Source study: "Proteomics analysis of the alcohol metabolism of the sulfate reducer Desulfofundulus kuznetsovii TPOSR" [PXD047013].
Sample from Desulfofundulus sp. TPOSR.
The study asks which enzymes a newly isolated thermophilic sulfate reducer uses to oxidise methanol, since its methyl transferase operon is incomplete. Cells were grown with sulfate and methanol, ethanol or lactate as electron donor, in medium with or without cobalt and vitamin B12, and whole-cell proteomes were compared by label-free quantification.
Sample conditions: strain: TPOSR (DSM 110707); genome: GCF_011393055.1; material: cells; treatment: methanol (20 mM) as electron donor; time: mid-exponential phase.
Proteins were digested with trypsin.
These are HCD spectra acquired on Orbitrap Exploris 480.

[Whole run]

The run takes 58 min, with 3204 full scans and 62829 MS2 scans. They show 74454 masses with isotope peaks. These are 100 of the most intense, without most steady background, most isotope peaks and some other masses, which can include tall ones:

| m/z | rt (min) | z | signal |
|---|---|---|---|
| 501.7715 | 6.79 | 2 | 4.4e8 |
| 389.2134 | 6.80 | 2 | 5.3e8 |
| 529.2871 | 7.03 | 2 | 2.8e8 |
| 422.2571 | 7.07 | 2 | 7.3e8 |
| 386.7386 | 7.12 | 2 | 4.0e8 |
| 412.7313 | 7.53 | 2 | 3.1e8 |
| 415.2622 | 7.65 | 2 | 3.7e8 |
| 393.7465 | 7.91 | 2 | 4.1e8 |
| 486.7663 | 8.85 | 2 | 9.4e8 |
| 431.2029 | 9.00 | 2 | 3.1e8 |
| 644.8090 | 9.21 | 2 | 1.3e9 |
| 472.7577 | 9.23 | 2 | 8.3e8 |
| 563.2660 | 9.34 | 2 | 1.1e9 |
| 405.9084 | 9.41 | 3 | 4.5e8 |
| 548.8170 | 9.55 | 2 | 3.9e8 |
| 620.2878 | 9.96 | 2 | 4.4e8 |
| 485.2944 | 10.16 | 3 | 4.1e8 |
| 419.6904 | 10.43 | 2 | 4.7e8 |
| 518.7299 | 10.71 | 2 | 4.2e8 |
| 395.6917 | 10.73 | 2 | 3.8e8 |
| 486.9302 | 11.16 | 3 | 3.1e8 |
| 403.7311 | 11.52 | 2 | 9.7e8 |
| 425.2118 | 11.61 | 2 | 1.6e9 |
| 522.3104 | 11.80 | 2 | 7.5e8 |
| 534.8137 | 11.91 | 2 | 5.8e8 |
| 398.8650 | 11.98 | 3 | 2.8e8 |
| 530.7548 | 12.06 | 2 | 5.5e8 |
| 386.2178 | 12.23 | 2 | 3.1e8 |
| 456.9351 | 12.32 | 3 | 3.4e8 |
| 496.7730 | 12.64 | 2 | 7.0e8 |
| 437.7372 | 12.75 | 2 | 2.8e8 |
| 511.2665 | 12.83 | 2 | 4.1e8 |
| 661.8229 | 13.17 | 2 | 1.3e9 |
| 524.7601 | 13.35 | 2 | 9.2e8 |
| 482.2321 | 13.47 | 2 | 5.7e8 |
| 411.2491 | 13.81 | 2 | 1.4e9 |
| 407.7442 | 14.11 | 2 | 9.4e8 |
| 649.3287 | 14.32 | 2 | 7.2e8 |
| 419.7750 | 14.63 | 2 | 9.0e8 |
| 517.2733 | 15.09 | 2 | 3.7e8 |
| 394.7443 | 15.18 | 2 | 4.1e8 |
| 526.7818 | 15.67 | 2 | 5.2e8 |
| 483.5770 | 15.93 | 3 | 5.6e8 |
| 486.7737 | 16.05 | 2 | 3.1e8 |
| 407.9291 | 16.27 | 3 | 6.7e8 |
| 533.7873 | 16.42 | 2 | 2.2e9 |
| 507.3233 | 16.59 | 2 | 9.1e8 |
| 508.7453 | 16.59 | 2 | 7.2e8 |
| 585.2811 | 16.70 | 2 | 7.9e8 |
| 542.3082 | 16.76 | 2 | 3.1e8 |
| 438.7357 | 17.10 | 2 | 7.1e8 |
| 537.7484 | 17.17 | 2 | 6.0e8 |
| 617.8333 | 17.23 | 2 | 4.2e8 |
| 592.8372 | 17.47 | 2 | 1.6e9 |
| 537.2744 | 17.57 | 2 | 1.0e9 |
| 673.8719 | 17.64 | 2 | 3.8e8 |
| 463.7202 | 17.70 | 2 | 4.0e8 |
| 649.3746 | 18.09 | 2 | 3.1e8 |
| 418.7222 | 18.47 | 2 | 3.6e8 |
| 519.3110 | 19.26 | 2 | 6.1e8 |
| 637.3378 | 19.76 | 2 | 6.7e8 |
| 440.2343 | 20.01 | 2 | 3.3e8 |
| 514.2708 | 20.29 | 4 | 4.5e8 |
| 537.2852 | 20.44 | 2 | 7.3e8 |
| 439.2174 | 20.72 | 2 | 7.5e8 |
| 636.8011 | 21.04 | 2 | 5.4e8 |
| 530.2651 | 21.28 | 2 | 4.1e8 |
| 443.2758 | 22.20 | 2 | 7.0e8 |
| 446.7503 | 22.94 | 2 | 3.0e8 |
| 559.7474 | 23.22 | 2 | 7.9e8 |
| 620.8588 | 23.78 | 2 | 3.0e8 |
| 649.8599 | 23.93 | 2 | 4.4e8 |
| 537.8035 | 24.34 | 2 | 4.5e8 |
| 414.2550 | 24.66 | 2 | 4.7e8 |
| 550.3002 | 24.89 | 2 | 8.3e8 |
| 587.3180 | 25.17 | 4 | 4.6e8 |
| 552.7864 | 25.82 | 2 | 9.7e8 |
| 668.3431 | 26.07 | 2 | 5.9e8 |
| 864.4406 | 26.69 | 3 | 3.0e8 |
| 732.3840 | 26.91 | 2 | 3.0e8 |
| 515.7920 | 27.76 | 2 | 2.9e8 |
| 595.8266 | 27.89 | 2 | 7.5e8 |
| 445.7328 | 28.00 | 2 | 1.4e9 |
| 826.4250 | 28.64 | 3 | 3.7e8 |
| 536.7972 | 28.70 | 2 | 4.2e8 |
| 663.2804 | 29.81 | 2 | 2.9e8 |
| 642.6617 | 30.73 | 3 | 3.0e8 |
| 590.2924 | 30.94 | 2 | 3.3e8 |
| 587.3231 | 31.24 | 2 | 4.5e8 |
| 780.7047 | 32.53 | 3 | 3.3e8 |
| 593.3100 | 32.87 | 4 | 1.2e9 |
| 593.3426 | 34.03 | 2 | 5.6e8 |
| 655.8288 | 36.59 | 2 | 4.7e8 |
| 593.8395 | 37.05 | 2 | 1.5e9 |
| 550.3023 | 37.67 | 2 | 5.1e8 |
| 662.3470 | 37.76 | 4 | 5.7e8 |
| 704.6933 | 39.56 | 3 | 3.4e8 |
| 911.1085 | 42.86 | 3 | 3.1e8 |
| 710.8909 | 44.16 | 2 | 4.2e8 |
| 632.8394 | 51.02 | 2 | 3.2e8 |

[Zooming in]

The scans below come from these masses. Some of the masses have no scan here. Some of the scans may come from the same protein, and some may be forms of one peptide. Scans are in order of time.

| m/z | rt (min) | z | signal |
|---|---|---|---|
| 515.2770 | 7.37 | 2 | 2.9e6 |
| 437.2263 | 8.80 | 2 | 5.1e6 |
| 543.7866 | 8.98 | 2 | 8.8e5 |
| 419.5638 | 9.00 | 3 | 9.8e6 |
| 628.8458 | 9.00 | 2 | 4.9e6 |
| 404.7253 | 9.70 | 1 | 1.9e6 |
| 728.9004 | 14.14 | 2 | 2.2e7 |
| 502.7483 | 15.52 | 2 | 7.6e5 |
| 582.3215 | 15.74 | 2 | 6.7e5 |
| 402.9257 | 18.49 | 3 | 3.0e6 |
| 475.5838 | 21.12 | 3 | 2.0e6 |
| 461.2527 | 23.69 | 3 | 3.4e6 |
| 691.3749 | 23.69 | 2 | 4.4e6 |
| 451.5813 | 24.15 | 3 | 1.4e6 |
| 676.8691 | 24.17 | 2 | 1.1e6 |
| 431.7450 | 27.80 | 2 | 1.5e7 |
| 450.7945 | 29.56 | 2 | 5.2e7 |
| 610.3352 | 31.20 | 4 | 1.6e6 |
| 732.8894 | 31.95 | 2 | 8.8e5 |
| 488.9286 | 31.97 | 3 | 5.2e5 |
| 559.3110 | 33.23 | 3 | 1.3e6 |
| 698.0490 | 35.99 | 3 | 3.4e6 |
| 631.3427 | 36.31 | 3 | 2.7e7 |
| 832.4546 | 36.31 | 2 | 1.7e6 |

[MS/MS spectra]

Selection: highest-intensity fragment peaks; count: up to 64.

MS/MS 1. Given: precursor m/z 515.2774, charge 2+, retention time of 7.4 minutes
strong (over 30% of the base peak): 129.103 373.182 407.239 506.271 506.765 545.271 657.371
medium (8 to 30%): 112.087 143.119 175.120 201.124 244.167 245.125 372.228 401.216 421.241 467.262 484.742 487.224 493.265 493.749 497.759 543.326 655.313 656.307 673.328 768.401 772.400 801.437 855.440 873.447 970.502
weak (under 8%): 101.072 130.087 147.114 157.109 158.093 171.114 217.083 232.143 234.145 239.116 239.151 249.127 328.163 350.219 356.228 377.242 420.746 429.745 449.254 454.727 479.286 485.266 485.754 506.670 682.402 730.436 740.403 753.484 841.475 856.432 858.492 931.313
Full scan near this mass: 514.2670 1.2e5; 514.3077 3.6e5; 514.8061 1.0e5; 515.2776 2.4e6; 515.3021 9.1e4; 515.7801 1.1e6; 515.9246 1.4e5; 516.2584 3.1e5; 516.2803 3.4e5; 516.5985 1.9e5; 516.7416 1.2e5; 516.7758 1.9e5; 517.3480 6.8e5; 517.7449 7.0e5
Ions assigned:
y_1 +R 175.120
y_5 543.326
y_6 +N 657.371
y_7 +D 772.400
y_8 +T 873.447
b_3 +RTD 373.182
b_4 +N 487.224
b_6 +PA 655.313
b_6^2 328.163
b_7 +I 768.401
b_8 +S 855.440
y_1-H2O 157.109
y_1-NH3 158.093
y_2-NH3 245.125
y_8-NH3 856.432
a_7 740.403
precursor-H2O^2 506.271
precursor-NH3^2 506.765
internal IS 201.124
internal TD 217.083
imm R-NH3 112.087
Ranked matches:
- RTDNPAISR | 0.99
From: Acetolactate synthase small subunit (SAMN02745219_01103, A0A1M6E5A2, Desulfofundulus thermosubterraneus)

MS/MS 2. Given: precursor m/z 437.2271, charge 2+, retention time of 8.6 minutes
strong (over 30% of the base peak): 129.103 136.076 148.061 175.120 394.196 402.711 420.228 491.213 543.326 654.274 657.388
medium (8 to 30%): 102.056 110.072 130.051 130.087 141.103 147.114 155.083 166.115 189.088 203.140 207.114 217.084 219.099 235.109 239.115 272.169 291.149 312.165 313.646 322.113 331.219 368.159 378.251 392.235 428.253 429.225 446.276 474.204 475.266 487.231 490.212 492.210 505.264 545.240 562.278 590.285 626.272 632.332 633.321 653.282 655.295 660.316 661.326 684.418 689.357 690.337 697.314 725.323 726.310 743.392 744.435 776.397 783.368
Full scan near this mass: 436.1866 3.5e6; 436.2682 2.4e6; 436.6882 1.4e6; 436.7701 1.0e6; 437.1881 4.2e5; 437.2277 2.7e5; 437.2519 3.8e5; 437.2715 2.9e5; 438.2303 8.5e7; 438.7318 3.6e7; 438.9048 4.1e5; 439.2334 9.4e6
Compared with scan 1, this peptide measures about 156.10 Da lighter. The peaks in common include scan 1's y_1 and y_5. Moved by the same mass: that scan's b_3 to 217.084 (b_2 here).
Ions assigned:
y_1 +R 175.120
y_4 +AIS 446.276
y_5 +P 543.326
y_5^2 272.169
b_2 +TD 217.084
a_2 189.088
Ranked matches:
- TDNPAISR | 0.90
From: Acetolactate synthase small subunit (SAMN02745219_01103, A0A1M6E5A2, Desulfofundulus thermosubterraneus)

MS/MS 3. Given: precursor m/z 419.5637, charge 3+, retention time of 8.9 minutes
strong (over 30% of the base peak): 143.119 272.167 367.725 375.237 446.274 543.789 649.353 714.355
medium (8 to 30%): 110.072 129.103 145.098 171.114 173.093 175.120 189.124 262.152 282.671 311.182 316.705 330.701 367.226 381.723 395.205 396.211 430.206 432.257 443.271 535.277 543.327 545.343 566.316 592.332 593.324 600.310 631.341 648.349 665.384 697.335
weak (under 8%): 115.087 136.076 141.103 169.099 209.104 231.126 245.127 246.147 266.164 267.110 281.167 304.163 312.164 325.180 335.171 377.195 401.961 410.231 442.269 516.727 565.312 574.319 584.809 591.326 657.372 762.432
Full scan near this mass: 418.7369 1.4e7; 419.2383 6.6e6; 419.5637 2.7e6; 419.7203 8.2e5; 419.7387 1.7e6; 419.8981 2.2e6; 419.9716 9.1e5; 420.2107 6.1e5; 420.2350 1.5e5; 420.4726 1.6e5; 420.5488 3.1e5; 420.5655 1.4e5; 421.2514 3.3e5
Relative to scan 1, the neutral mass is about 227.13 Da heavier. Shared peaks include scan 1's y_1, y_5 and y_6. Shifted by that mass: that scan's b_3 to 600.310 (b_6 here), b_4 to 714.355 (b_7 here).
Ions assigned:
y_1 +R 175.120
y_2 +S 262.152
y_3 +I 375.237
y_4 +A 446.274
y_5 +P 543.327
y_5^2 272.167
y_6 +N 657.372
y_10^2 543.789
y_11^2 +V 593.324
b_2 +AV 171.114
b_6 600.310
b_7 +N 714.355
y_2-NH3 245.127
y_10-NH3^2 535.277
y_11-NH3^2 584.809
b_7-NH3 697.335
a_2 143.119
internal PA-CO 141.103
internal PA 169.099
internal GRTD 430.206
Ranked matches:
- AVGRTDNPAISR | 0.99
From: Acetolactate synthase small subunit (SAMN02745219_01103, A0A1M6E5A2, Desulfofundulus thermosubterraneus)

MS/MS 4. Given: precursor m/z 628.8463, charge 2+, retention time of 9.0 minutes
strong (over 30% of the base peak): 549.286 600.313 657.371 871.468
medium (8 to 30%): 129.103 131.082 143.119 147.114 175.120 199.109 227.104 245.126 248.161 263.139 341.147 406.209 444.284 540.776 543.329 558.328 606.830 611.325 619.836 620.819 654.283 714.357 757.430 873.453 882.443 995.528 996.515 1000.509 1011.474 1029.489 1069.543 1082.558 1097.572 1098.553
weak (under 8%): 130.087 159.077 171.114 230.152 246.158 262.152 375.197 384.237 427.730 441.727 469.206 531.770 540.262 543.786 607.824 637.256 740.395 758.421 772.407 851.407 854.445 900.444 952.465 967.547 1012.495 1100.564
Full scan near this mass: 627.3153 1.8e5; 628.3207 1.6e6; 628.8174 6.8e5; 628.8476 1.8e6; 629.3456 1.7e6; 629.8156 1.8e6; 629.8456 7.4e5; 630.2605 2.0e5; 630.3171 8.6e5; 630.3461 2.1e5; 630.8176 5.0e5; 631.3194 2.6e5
The same neutral mass as scan 3, in a different charge state and at about the same time. The peaks in common include scan 3's b_2, b_6, b_7, y_1, y_2, y_5, y_6 and y_10^2.
Ions assigned:
y_1 +R 175.120
y_2 +S 262.152
y_5 +PAI 543.329
y_6 +N 657.371
y_7 +D 772.407
y_8 +T 873.453
y_10^2 +GR 543.786
b_2 +AV 171.114
b_4 +GR 384.237
b_6 +TD 600.313
b_7 +N 714.357
b_8^2 +P 406.209
b_9 +A 882.443
b_9^2 441.727
b_10 +I 995.528
b_11 +S 1082.558
y_2-NH3 245.126
y_10-NH3 1069.543
a_2 143.119
precursor-H2O^2 619.836
Ranked matches:
- AVGRTDNPAISR | 0.90
From: Acetolactate synthase small subunit (SAMN02745219_01103, A0A1M6E5A2, Desulfofundulus thermosubterraneus)

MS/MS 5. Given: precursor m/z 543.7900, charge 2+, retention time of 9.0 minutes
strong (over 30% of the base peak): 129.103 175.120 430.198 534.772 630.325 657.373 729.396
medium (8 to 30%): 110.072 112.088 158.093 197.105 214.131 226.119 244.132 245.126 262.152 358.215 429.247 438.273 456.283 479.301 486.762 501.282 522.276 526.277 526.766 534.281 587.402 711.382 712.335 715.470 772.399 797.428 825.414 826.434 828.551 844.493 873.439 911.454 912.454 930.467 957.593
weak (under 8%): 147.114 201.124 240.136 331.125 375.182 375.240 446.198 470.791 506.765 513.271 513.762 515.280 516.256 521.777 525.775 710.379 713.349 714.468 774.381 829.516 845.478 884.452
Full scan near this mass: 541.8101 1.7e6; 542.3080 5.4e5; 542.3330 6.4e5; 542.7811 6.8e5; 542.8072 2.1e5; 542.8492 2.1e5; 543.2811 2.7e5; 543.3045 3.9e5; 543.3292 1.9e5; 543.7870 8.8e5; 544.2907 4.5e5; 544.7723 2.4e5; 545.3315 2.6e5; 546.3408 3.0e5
Relative to scan 1, the neutral mass is about 57.03 Da heavier. Shared peaks include scan 1's y_1, y_6, y_7 and y_8. Shifted by that mass: that scan's b_3 to 430.198 (b_4 here), b_6 to 712.335 (b_7 here), b_7 to 825.414 (b_8 here), b_8 to 912.454 (b_9 here).
Ions assigned:
y_1 +R 175.120
y_2 +S 262.152
y_3 +I 375.240
y_6 +NPA 657.373
y_7 +D 772.399
y_8 +T 873.439
y_9^2 +R 515.280
b_2 +GR 214.131
b_4 +TD 430.198
b_7 +NPA 712.335
b_8 +I 825.414
b_9 +S 912.454
y_1-NH3 158.093
y_2-NH3 245.126
y_3-NH3 358.215
y_4-NH3 429.247
y_9-NH3^2 506.765
b_2-NH3 197.105
a_8 797.428
precursor-H2O^2 534.772
internal IS 201.124
internal TDN 331.125
imm R-NH3 112.088
Ranked matches:
- GRTDNPAISR | 0.99
From: Acetolactate synthase small subunit (SAMN02745219_01103, A0A1M6E5A2, Desulfofundulus thermosubterraneus)

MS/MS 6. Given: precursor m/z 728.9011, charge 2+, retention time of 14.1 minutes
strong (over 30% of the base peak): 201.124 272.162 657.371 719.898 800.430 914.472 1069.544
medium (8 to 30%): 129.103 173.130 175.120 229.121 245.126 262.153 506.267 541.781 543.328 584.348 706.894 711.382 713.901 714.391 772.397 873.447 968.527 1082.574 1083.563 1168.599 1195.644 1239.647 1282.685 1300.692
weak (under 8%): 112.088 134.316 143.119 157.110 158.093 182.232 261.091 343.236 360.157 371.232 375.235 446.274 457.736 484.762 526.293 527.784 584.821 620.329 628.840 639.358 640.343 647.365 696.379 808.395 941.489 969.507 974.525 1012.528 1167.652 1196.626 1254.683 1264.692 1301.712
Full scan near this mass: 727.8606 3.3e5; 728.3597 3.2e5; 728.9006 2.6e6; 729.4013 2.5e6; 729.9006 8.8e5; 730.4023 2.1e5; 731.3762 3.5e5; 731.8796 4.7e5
Compared with scan 4, this peptide measures about 200.11 Da heavier. The peaks in common include scan 4's y_1, y_2, y_5, y_6, y_7 and y_8. Shifted by that mass, divided by the ion's charge: scan 4's b_2 to 371.232 (b_4 here), b_4 to 584.348 (b_6 here), b_6 to 800.430 (b_8 here), b_7 to 914.472 (b_9 here), b_8^2 to 506.267 (b_10^2 here).
Ions assigned:
y_1 +R 175.120
y_2 +S 262.153
y_3 +I 375.235
y_4 +A 446.274
y_5 +P 543.328
y_6 +N 657.371
y_7 +D 772.397
y_8 +T 873.447
y_12^2 628.840
b_2 +SL 201.124
b_3 +A 272.162
b_4 +V 371.232
b_6 +GR 584.348
b_8 +TD 800.430
b_9 +N 914.472
b_9^2 457.736
b_10^2 +P 506.267
b_11 +A 1082.574
b_11^2 541.781
b_12 +I 1195.644
b_13 +S 1282.685
y_1-H2O 157.110
y_1-NH3 158.093
y_2-NH3 245.126
y_5-NH3 526.293
y_6-H2O 639.358
y_6-NH3 640.343
y_9-NH3 1012.528
y_10-NH3 1069.544
y_11-NH3 1168.599
y_12-NH3 1239.647
y_12-NH3^2 620.329
a_2 173.130
a_4 343.236
a_12 1167.652
a_13 1254.683
precursor-H2O^2 719.898
imm R-NH3 112.088
Ranked matches:
- SLAVGRTDNPAISR | 0.99
From: Acetolactate synthase small subunit (SAMN02745219_01103, A0A1M6E5A2, Desulfofundulus thermosubterraneus)

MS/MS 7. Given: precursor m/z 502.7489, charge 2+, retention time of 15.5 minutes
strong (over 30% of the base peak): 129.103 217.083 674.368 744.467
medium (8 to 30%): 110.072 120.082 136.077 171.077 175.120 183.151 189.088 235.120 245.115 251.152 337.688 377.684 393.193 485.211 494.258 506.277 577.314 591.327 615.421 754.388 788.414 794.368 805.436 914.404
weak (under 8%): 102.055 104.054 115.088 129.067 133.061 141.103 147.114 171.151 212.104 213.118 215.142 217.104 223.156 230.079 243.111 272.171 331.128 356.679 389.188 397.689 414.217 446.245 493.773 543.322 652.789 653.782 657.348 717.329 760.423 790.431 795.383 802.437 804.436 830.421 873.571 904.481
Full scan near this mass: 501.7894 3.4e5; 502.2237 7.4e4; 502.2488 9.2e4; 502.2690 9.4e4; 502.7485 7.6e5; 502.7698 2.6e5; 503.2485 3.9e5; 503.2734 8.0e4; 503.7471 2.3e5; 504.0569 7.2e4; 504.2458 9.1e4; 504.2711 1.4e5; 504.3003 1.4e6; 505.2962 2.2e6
Compared with scan 2, the neutral mass is about 131.04 Da heavier. Shared peaks include scan 2's b_2. Shifted by that mass, divided by the ion's charge: scan 2's y_4 to 577.314 (y_5 here), y_5 to 674.368 (y_6 here), y_5^2 to 337.688 (y_6^2 here).
Ions assigned:
y_3 +SRM 393.193
y_4 +I 506.277
y_5 +A 577.314
y_6 +P 674.368
y_6^2 337.688
y_7 +N 788.414
b_2 +TD 217.083
b_3 +N 331.128
y_6-NH3 657.348
a_2 189.088
imm M 104.054
Ranked matches:
- TDNPAISRM | 0.99
From: Acetolactate synthase small subunit (SAMN02745219_01103, A0A1M6E5A2, Desulfofundulus thermosubterraneus)

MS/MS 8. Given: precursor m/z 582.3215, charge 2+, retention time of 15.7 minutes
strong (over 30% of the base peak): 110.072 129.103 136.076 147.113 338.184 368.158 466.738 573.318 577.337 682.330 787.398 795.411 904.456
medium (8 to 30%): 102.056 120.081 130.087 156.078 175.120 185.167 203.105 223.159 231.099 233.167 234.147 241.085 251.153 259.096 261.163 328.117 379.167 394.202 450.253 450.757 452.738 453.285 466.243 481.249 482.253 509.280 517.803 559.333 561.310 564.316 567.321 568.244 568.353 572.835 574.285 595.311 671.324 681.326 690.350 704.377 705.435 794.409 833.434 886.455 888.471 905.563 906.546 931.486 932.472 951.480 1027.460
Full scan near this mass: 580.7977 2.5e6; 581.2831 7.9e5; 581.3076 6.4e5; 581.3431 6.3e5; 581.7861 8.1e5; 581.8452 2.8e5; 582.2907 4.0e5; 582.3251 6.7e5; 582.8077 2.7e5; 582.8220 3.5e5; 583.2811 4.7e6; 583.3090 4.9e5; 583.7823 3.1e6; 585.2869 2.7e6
Ions assigned:
y_1 +K 147.113
y_5 577.337
y_6 +K 705.435
y_8 +SL 905.563
y_8^2 453.285
y_9^2 +E 517.803
b_2 +EE 259.096
b_8 904.456
y_1-H2O 129.103
y_1-NH3 130.087
y_9-NH3^2 509.280
b_2-H2O 241.085
b_3-H2O 328.117
b_8-H2O 886.455
a_1 102.056
a_2 231.099
precursor-H2O^2 573.318
imm Y 136.076
Ranked matches:
- EESLKPYGIK | 0.99
From: Acetolactate synthase small subunit (SAMN02745219_01103, A0A1M6E5A2, Desulfofundulus thermosubterraneus)

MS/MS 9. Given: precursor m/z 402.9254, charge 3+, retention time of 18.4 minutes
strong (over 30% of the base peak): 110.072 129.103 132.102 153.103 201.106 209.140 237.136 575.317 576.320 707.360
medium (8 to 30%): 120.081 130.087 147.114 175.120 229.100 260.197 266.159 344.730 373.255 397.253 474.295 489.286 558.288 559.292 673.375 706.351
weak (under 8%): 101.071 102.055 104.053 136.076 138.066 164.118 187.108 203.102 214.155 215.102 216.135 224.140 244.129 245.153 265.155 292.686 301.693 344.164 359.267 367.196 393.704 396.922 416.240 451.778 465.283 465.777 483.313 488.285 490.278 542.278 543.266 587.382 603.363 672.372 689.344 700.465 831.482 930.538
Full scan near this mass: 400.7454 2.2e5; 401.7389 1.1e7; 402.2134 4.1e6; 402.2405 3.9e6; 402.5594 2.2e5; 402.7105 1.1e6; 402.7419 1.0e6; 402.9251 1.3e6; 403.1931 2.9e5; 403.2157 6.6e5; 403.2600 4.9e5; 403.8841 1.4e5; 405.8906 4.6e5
Ions assigned:
y_1 +K 147.114
y_2 +I 260.197
y_3 +V 359.267
y_4 +D 474.295
y_5 +I 587.382
y_6 +L 700.465
y_8^2 +HK 483.313
y_1-H2O 129.103
y_1-NH3 130.087
b_2-H2O 224.140
b_4-NH3 490.278
b_4-H2O^2 245.153
b_5-NH3 603.363
b_5-H2O^2 301.693
b_7-NH3 831.482
b_7-NH3^2 416.240
b_8-NH3 930.538
b_8-H2O^2 465.283
b_8-NH3^2 465.777
a_1 101.071
a_2 214.155
precursor-H2O^3 396.922
precursor-NH3^3 397.253
imm H 110.072
Ranked matches:
- QLHKLIDVIK | 0.99
From: Acetolactate synthase small subunit (SAMN02745219_01103, A0A1M6E5A2, Desulfofundulus thermosubterraneus)

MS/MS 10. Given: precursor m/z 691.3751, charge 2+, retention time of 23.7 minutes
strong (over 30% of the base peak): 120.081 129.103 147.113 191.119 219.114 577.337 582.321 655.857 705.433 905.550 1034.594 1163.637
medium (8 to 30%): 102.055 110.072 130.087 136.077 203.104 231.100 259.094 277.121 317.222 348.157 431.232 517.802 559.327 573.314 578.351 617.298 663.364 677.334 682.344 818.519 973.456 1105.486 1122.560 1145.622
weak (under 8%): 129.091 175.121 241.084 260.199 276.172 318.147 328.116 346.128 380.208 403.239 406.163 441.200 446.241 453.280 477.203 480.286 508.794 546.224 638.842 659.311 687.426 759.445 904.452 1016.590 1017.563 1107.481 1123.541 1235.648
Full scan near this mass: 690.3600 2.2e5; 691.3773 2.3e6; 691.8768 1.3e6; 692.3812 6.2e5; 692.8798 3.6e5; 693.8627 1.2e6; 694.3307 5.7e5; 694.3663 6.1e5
Compared with scan 8, this peptide measures about 218.11 Da heavier. Shared peaks include scan 8's y_1, y_5, y_6, y_8, y_8^2 and y_9^2. Shifted by that mass: that scan's b_2 to 477.203 (b_4 here), b_8 to 1122.560 (b_10 here).
Ions assigned:
y_1 +K 147.113
y_2 +I 260.199
y_3 +G 317.222
y_4 +Y 480.286
y_5 +P 577.337
y_6 +K 705.433
y_7 +L 818.519
y_8 +S 905.550
y_8^2 453.280
y_9 +E 1034.594
y_9^2 517.802
y_10 +E 1163.637
y_10^2 582.321
y_11^2 +F 655.857
b_2 +AF 219.114
b_3 +E 348.157
b_4 +E 477.203
b_10 1122.560
b_11 +I 1235.648
y_1-H2O 129.103
y_1-NH3 130.087
y_9-H2O 1016.590
y_9-NH3 1017.563
y_9-H2O^2 508.794
y_10-H2O 1145.622
y_10-H2O^2 573.314
b_5-H2O 546.224
b_6-H2O 659.311
a_2 191.119
internal EE-CO 231.100
internal EE-H2O 241.084
internal EE 259.094
internal FE 277.121
internal PYG 318.147
internal EES-H2O 328.116
internal EES 346.128
internal FEE 406.163
internal PYGI 431.232
internal KPYG 446.241
imm E 102.055
imm F 120.081
imm Y 136.077
Ranked matches:
- AFEESLKPYGIK | 0.99
From: Acetolactate synthase small subunit (SAMN02745219_01103, A0A1M6E5A2, Desulfofundulus thermosubterraneus)

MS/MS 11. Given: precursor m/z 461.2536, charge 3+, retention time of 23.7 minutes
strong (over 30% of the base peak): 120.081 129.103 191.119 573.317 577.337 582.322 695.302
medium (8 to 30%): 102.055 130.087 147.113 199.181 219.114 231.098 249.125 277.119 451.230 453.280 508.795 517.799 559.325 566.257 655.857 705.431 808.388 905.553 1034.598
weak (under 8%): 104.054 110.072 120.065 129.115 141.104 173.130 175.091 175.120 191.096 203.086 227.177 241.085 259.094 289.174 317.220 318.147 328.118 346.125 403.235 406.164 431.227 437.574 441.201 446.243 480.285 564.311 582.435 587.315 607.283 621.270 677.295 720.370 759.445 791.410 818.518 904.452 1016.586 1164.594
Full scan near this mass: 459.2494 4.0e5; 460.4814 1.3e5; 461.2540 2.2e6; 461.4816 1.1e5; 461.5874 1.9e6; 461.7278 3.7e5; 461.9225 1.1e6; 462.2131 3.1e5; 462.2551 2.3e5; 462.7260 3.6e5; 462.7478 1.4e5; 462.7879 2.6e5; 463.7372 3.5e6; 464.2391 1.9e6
Same neutral mass as scan 10, at another charge and at about the same time. The peaks in common include scan 10's y_6, y_7, y_8, y_8^2, y_9, y_9^2, y_10^2 and y_11^2.
Ions assigned:
y_1 +K 147.113
y_3 +GI 317.220
y_4 +Y 480.285
y_5 +P 577.337
y_5^2 289.174
y_6 +K 705.431
y_7 +L 818.518
y_8 +S 905.553
y_8^2 453.280
y_9 +E 1034.598
y_9^2 517.799
y_10^2 +E 582.322
y_11^2 +F 655.857
y_11^3 437.574
b_2 +AF 219.114
y_1-H2O 129.103
y_1-NH3 130.087
y_9-H2O 1016.586
y_9-H2O^2 508.795
y_10-H2O^2 573.317
a_2 191.119
internal EE-CO 231.098
internal EE-H2O 241.085
internal FE-CO 249.125
internal EE 259.094
internal FE 277.119
internal PYG 318.147
internal EES-H2O 328.118
internal EES 346.125
internal FEE 406.164
internal KPYG 446.243
imm E 102.055
imm F 120.081
Ranked matches:
- AFEESLKPYGIK | 0.99
From: Acetolactate synthase small subunit (SAMN02745219_01103, A0A1M6E5A2, Desulfofundulus thermosubterraneus)

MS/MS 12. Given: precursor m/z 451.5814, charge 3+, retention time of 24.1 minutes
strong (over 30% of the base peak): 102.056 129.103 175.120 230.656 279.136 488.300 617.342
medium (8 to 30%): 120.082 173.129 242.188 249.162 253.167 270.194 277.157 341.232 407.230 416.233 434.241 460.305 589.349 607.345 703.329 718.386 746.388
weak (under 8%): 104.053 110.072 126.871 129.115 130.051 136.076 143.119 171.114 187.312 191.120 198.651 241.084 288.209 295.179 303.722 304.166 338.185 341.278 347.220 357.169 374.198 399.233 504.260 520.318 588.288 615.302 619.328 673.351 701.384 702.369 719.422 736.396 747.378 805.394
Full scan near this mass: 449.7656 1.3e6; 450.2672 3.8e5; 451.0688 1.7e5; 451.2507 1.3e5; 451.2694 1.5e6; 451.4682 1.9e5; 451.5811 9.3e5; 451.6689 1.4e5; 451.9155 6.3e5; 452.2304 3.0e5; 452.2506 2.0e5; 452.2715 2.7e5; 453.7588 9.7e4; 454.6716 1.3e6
Ions assigned:
y_2 +PY 279.136
y_3 +K 407.230
y_4 +L 520.318
y_5 +S 607.345
y_6 +E 736.396
b_2 +IR 270.194
b_3 +A 341.232
b_4 +F 488.300
b_5 +E 617.342
b_6 +E 746.388
y_6-H2O 718.386
b_2-NH3 253.167
a_4 460.305
a_5 589.349
internal RAFE 504.260
imm E 102.056
imm F 120.082
imm R 129.115
imm Y 136.076
Ranked matches:
- IRAFEESLKPY | 0.99
From: Acetolactate synthase small subunit (SAMN02745219_01103, A0A1M6E5A2, Desulfofundulus thermosubterraneus)

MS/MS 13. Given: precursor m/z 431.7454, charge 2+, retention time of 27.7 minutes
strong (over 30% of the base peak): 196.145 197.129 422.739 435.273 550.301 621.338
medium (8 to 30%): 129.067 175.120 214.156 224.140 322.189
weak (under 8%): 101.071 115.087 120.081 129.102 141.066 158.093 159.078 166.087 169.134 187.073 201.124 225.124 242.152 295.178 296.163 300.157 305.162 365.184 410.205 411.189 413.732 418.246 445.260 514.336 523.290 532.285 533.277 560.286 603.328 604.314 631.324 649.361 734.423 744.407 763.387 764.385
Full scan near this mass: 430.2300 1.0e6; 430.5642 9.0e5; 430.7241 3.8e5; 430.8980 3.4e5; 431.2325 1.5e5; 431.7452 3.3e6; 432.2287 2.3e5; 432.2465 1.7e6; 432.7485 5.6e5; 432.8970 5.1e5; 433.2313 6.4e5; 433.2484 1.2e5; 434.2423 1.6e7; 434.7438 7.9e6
Ions assigned:
y_1 +R 175.120
y_2 +F 322.189
y_3 +I 435.273
y_4 +D 550.301
y_5 +A 621.338
y_6 +I 734.423
b_2 +QI 242.152
y_1-NH3 158.093
y_2-NH3 305.162
y_3-NH3 418.246
y_4-H2O 532.285
y_4-NH3 533.277
y_5-H2O 603.328
y_5-NH3 604.314
b_2-H2O 224.140
b_2-NH3 225.124
b_3-H2O 295.178
b_3-NH3 296.163
b_4-H2O 410.205
b_4-NH3 411.189
b_5-H2O 523.290
a_1 101.071
a_2 214.156
precursor-H2O^2 422.739
internal AD-CO 159.078
internal AD 187.073
internal IAD 300.157
imm F 120.081
Ranked matches:
- QIADIFR | 0.99
From: Acetolactate synthase small subunit (SAMN02745219_01103, A0A1M6E5A2, Desulfofundulus thermosubterraneus)

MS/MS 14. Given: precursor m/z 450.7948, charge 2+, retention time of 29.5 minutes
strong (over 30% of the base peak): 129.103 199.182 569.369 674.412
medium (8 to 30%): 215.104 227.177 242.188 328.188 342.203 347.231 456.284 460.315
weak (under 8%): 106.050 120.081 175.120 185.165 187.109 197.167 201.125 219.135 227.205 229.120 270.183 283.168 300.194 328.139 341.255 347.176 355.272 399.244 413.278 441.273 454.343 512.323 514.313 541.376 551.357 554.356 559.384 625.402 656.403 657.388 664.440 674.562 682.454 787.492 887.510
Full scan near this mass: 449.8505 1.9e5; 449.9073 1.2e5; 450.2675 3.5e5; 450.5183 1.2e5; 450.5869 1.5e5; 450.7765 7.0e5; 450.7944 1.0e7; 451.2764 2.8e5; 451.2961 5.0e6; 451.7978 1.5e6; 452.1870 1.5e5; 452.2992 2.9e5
Ions assigned:
y_1 +S 106.050
y_2 +I 219.135
y_3 +K 347.231
y_4 +I 460.315
y_5 +V 559.384
y_6 +D 674.412
y_7 +I 787.492
b_2 +LI 227.177
b_3 +D 342.203
b_4 +V 441.273
b_5 +I 554.356
b_6 +K 682.454
y_2-H2O 201.125
y_5-H2O 541.376
y_6-H2O 656.403
y_6-NH3 657.388
b_6-H2O 664.440
a_2 199.182
a_4 413.278
internal DV-CO 187.109
internal DV 215.104
internal ID 229.120
internal IK 242.188
internal IDV 328.188
internal VIK 341.255
internal IKI 355.272
internal VIKI 454.343
internal DVIK 456.284
Ranked matches:
- LIDVIKIS | 0.99
From: Acetolactate synthase small subunit (SAMN02745219_01103, A0A1M6E5A2, Desulfofundulus thermosubterraneus)

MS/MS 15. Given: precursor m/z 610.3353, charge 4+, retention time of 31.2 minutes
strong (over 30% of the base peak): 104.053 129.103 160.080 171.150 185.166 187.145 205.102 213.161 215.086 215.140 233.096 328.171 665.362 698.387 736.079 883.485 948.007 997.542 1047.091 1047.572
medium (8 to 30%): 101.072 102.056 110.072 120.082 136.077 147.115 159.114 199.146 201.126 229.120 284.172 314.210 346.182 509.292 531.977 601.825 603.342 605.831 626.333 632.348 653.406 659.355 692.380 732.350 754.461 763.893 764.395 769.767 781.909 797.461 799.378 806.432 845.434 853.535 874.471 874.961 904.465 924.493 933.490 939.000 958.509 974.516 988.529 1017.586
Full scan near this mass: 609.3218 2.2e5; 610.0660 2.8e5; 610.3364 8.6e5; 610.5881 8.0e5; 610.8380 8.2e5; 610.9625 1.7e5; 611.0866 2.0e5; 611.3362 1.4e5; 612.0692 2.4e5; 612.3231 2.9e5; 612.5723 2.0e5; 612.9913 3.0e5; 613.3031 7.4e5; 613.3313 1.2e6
Ions assigned:
y_1 +K 147.115
y_2 +H 284.172
y_5 +KQL 653.406
y_6 +T 754.461
y_7 +V 853.535
y_13^2 797.461
y_13^3 531.977
y_15^2 +GD 883.485
y_16^2 +E 948.007
y_16^3 632.348
y_17^2 +V 997.542
y_17^3 665.362
y_18^2 +V 1047.091
y_18^3 698.387
y_19^3 +I 736.079
y_20^3 +T 769.767
b_2 +MT 233.096
b_3 +I 346.182
y_1-H2O 129.103
y_15-H2O^2 874.471
y_15-NH3^2 874.961
y_16-H2O^2 939.000
y_17-H2O^2 988.529
b_2-H2O 215.086
b_3-H2O 328.171
a_2 205.102
precursor-H2O^4 605.831
internal VV-CO 171.150
internal IV-CO 185.166
internal TI-CO 187.145
internal VV 199.146
internal VT 201.126
internal IV 213.161
internal TI 215.140
internal VE 229.120
internal TIV 314.210
imm Q 101.072
imm E 102.056
imm M 104.053
imm H 110.072
Ranked matches:
- MTIVVEGDDRVLEQVTKQLHK | 0.99
From: Acetolactate synthase small subunit (SAMN02745219_01103, A0A1M6E5A2, Desulfofundulus thermosubterraneus)

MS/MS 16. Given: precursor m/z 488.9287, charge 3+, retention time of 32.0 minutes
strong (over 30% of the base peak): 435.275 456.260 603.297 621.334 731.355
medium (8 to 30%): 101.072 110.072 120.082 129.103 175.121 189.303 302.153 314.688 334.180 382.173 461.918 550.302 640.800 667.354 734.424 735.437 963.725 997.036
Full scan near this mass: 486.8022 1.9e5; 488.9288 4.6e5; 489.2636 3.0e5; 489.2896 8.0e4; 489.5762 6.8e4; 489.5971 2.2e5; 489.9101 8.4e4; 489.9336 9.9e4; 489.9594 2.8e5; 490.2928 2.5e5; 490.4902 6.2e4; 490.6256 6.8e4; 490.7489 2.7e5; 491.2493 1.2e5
Compared with scan 13, this peptide measures about 602.29 Da heavier. Shared peaks include that scan's y_1, y_3, y_4, y_5 and y_6.
Ions assigned:
y_1 +R 175.121
y_3 +IF 435.275
y_4 +D 550.302
y_5 +A 621.334
y_6 +I 734.424
b_4 456.260
b_5 +M[Oxidation] 603.297
b_5^2 302.153
b_6 +Q 731.355
b_6-CH4SO 667.354
imm Q 101.072
imm F 120.082
Ranked matches:
- RGEIM[Oxidation]QIADIFR | 0.99
From: Acetolactate synthase small subunit (SAMN02745219_01103, A0A1M6E5A2, Desulfofundulus thermosubterraneus)

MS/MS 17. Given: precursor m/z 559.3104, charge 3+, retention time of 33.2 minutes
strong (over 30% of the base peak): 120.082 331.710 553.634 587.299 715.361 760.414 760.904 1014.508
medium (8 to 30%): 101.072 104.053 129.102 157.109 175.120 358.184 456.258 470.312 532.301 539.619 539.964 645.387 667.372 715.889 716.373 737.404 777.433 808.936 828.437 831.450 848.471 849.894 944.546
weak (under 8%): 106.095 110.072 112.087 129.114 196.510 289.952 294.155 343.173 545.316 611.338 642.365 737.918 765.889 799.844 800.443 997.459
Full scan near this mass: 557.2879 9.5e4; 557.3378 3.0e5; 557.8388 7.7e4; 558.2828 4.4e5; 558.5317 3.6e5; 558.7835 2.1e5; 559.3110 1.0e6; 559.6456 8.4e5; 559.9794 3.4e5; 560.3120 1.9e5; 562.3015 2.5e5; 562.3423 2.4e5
Ions assigned:
y_1 +R 175.120
y_5^2 331.710
y_6 +D 777.433
y_7 +A 848.471
y_9^2 +QI 545.316
y_11^2 +IM 667.372
y_13^2 +GE 760.414
b_3 +RGE 343.173
b_4 +I 456.258
b_5 +M 587.299
b_5^2 294.155
b_6 +Q 715.361
b_6^2 358.184
b_7 +I 828.437
b_9 +AD 1014.508
b_12^2 +IFR 715.889
y_1-H2O 157.109
y_4-NH3 532.301
y_5-NH3 645.387
y_7-NH3 831.450
y_8-NH3 944.546
b_9-NH3 997.459
a_1 129.114
a_7 800.443
precursor-NH3^3 553.634
imm Q 101.072
imm M 104.053
imm R-NH3 112.087
imm F 120.082
Ranked matches:
- RGEIMQIADIFRAR | 0.99
From: Acetolactate synthase small subunit (SAMN02745219_01103, A0A1M6E5A2, Desulfofundulus thermosubterraneus)

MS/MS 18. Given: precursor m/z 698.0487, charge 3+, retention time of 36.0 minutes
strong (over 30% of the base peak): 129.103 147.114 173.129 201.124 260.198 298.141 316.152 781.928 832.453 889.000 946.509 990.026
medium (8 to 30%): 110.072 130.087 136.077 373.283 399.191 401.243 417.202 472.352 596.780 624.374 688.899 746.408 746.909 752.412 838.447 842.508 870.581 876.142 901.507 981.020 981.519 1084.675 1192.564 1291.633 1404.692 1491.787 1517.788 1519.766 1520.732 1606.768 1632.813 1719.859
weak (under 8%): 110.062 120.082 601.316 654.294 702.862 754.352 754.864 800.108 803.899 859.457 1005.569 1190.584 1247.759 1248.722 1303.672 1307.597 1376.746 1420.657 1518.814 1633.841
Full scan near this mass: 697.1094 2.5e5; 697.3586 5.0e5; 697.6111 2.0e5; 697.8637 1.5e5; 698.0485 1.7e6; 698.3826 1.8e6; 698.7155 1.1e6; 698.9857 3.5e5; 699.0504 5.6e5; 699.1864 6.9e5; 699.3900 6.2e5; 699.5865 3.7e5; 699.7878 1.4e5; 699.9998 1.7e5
Ions assigned:
y_1 +K 147.114
y_2 +I 260.198
y_3 +L 373.283
y_4 +V 472.352
y_7 +REL 870.581
y_9 +VD 1084.675
y_10^2 +Y 624.374
y_11^2 +E 688.899
y_12^2 +D 746.408
y_13^2 +A 781.928
y_14^2 +T 832.453
y_15^2 +I 889.000
y_16^2 +D 946.509
y_17^2 +S 990.026
b_2 +IS 201.124
b_3 +D 316.152
b_6 +ITA 601.316
b_13^2 754.352
b_15 +LV 1719.859
y_1-H2O 129.103
y_1-NH3 130.087
y_17-H2O^2 981.020
y_17-NH3^2 981.519
b_3-H2O 298.141
a_2 173.129
internal SDIT 417.202
imm Y 136.077
y_12^2 iso1 746.909
Ranked matches:
- ISDITADEYVDRELVLIK | 0.99
From: Acetolactate synthase small subunit (SAMN02745219_01103, A0A1M6E5A2, Desulfofundulus thermosubterraneus)

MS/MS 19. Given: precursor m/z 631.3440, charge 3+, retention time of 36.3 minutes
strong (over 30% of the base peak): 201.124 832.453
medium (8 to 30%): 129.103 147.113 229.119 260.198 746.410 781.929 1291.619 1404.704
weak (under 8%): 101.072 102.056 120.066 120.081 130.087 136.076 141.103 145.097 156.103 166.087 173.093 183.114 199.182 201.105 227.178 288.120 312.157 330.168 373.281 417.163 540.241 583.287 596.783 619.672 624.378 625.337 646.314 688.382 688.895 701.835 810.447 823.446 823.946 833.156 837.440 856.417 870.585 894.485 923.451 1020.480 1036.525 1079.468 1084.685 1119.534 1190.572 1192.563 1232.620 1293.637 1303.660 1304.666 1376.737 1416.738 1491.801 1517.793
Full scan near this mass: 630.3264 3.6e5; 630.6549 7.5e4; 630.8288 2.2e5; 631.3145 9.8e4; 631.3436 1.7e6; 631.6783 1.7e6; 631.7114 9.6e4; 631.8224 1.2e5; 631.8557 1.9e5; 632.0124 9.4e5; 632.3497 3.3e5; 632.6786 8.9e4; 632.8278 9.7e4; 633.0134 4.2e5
Against scan 18, this peptide measures about 200.11 Da lighter. Recurring here: that scan's y_3, y_7, y_9, y_10^2, y_11^2, y_12^2, y_13^2 and y_14^2.
Ions assigned:
y_1 +K 147.113
y_2 +I 260.198
y_3 +L 373.281
y_7 870.585
y_9 +VD 1084.685
y_10^2 +Y 624.378
y_11^2 +E 688.895
y_12 +D 1491.801
y_12^2 746.410
y_13^2 +A 781.929
y_14^2 +T 832.453
b_2 +DI 229.119
b_3 +T 330.168
y_1-H2O 129.103
y_1-NH3 130.087
y_14-H2O^2 823.446
y_14-NH3^2 823.946
b_3-H2O 312.157
b_12-H2O^2 701.835
a_2 201.124
precursor-H2O^3 625.337
internal TA-CO 145.097
internal TA 173.093
internal LI-CO 199.182
internal LI 227.178
internal TAD 288.120
internal TADE 417.163
imm E 102.056
imm Y 136.076
Ranked matches:
- DITADEYVDRELVLIK | 0.99
From: Acetolactate synthase small subunit (SAMN02745219_01103, A0A1M6E5A2, Desulfofundulus thermosubterraneus)

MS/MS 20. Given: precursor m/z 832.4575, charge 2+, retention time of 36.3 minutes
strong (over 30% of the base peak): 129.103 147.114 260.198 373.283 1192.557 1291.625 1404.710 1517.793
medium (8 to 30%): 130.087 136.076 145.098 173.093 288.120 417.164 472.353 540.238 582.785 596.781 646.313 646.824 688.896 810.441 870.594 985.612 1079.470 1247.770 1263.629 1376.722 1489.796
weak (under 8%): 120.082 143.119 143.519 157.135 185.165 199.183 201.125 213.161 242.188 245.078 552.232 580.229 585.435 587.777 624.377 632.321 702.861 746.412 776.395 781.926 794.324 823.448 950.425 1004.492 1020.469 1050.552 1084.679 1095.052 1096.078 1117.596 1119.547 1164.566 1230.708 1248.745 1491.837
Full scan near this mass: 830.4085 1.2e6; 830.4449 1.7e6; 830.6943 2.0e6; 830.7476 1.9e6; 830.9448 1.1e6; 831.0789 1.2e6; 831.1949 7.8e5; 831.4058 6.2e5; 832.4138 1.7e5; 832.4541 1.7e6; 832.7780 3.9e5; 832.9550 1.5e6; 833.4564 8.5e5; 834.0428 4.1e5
Compared with scan 19, the neutral mass is about 228.11 Da lighter. The two peak together, so the shorter may have broken off the longer in the ion source. The peaks in common include that scan's y_1, y_2, y_3, y_9, y_10^2, y_11^2, y_12^2 and y_13^2.
Ions assigned:
y_1 +K 147.114
y_2 +I 260.198
y_3 +L 373.283
y_4 +V 472.353
y_5 +L 585.435
y_8 +DRE 985.612
y_9 +V 1084.679
y_10^2 +Y 624.377
y_11^2 +E 688.896
y_12^2 +D 746.412
y_13^2 +A 781.926
b_2 +TA 173.093
b_3 +D 288.120
b_4 +E 417.164
b_5 +Y 580.229
b_7 +VD 794.324
b_8 +R 950.425
b_9 +E 1079.470
b_9^2 540.238
b_10 +L 1192.557
b_10^2 596.781
b_11 +V 1291.625
b_11^2 646.313
b_12 +L 1404.710
b_12^2 702.861
b_13 +I 1517.793
y_1-H2O 129.103
y_1-NH3 130.087
y_2-H2O 242.188
y_10-NH3 1230.708
b_10-H2O^2 587.777
a_2 145.098
a_5 552.232
a_10 1164.566
a_11 1263.629
a_12 1376.722
a_13 1489.796
precursor-H2O^2 823.448
internal LV-CO 185.165
internal LV 213.161
internal DE 245.078
imm Y 136.076
Ranked matches:
- TADEYVDRELVLIK | 0.99
From: Acetolactate synthase small subunit (SAMN02745219_01103, A0A1M6E5A2, Desulfofundulus thermosubterraneus)

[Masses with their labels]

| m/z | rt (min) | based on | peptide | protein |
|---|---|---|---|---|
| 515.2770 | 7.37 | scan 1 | RTDNPAISR | Acetolactate synthase small subunit (A0A1M6E5A2) |
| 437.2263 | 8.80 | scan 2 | TDNPAISR | Acetolactate synthase small subunit (A0A1M6E5A2) |
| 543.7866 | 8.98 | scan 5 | GRTDNPAISR | Acetolactate synthase small subunit (A0A1M6E5A2) |
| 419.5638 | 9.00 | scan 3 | AVGRTDNPAISR | Acetolactate synthase small subunit (A0A1M6E5A2) |
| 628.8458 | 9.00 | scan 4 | AVGRTDNPAISR | Acetolactate synthase small subunit (A0A1M6E5A2) |
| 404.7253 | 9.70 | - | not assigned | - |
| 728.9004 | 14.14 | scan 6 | SLAVGRTDNPAISR | Acetolactate synthase small subunit (A0A1M6E5A2) |
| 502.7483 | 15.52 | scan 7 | TDNPAISRM | Acetolactate synthase small subunit (A0A1M6E5A2) |
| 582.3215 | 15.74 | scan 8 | EESLKPYGIK | Acetolactate synthase small subunit (A0A1M6E5A2) |
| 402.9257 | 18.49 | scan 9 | QLHKLIDVIK | Acetolactate synthase small subunit (A0A1M6E5A2) |
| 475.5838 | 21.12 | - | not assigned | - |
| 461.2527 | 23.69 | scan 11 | AFEESLKPYGIK | Acetolactate synthase small subunit (A0A1M6E5A2) |
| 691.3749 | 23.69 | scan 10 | AFEESLKPYGIK | Acetolactate synthase small subunit (A0A1M6E5A2) |
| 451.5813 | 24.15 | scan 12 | IRAFEESLKPY | Acetolactate synthase small subunit (A0A1M6E5A2) |
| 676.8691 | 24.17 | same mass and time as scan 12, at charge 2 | IRAFEESLKPY | Acetolactate synthase small subunit (A0A1M6E5A2) |
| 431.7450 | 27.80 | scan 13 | QIADIFR | Acetolactate synthase small subunit (A0A1M6E5A2) |
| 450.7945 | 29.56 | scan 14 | LIDVIKIS | Acetolactate synthase small subunit (A0A1M6E5A2) |
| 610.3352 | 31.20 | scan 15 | MTIVVEGDDRVLEQVTKQLHK | Acetolactate synthase small subunit (A0A1M6E5A2) |
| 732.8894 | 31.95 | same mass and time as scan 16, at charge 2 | RGEIM[Oxidation]QIADIFR | Acetolactate synthase small subunit (A0A1M6E5A2) |
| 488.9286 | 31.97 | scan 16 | RGEIM[Oxidation]QIADIFR | Acetolactate synthase small subunit (A0A1M6E5A2) |
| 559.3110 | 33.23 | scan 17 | RGEIMQIADIFRAR | Acetolactate synthase small subunit (A0A1M6E5A2) |
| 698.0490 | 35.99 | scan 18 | ISDITADEYVDRELVLIK | Acetolactate synthase small subunit (A0A1M6E5A2) |
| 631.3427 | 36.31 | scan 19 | DITADEYVDRELVLIK | Acetolactate synthase small subunit (A0A1M6E5A2) |
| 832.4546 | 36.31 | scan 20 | TADEYVDRELVLIK | Acetolactate synthase small subunit (A0A1M6E5A2) |

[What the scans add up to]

- Scans 1, 2, 3, 4, 5, 6, 7, 8, 9, 10, 11, 12, 13, 14, 15, 16, 17, 18, 19 and 20: 18 peptides of Acetolactate synthase small subunit (SAMN02745219_01103, A0A1M6E5A2, Desulfofundulus thermosubterraneus). These scans cover residues 32-90, 98-111 and 131-144 of its 172 residues.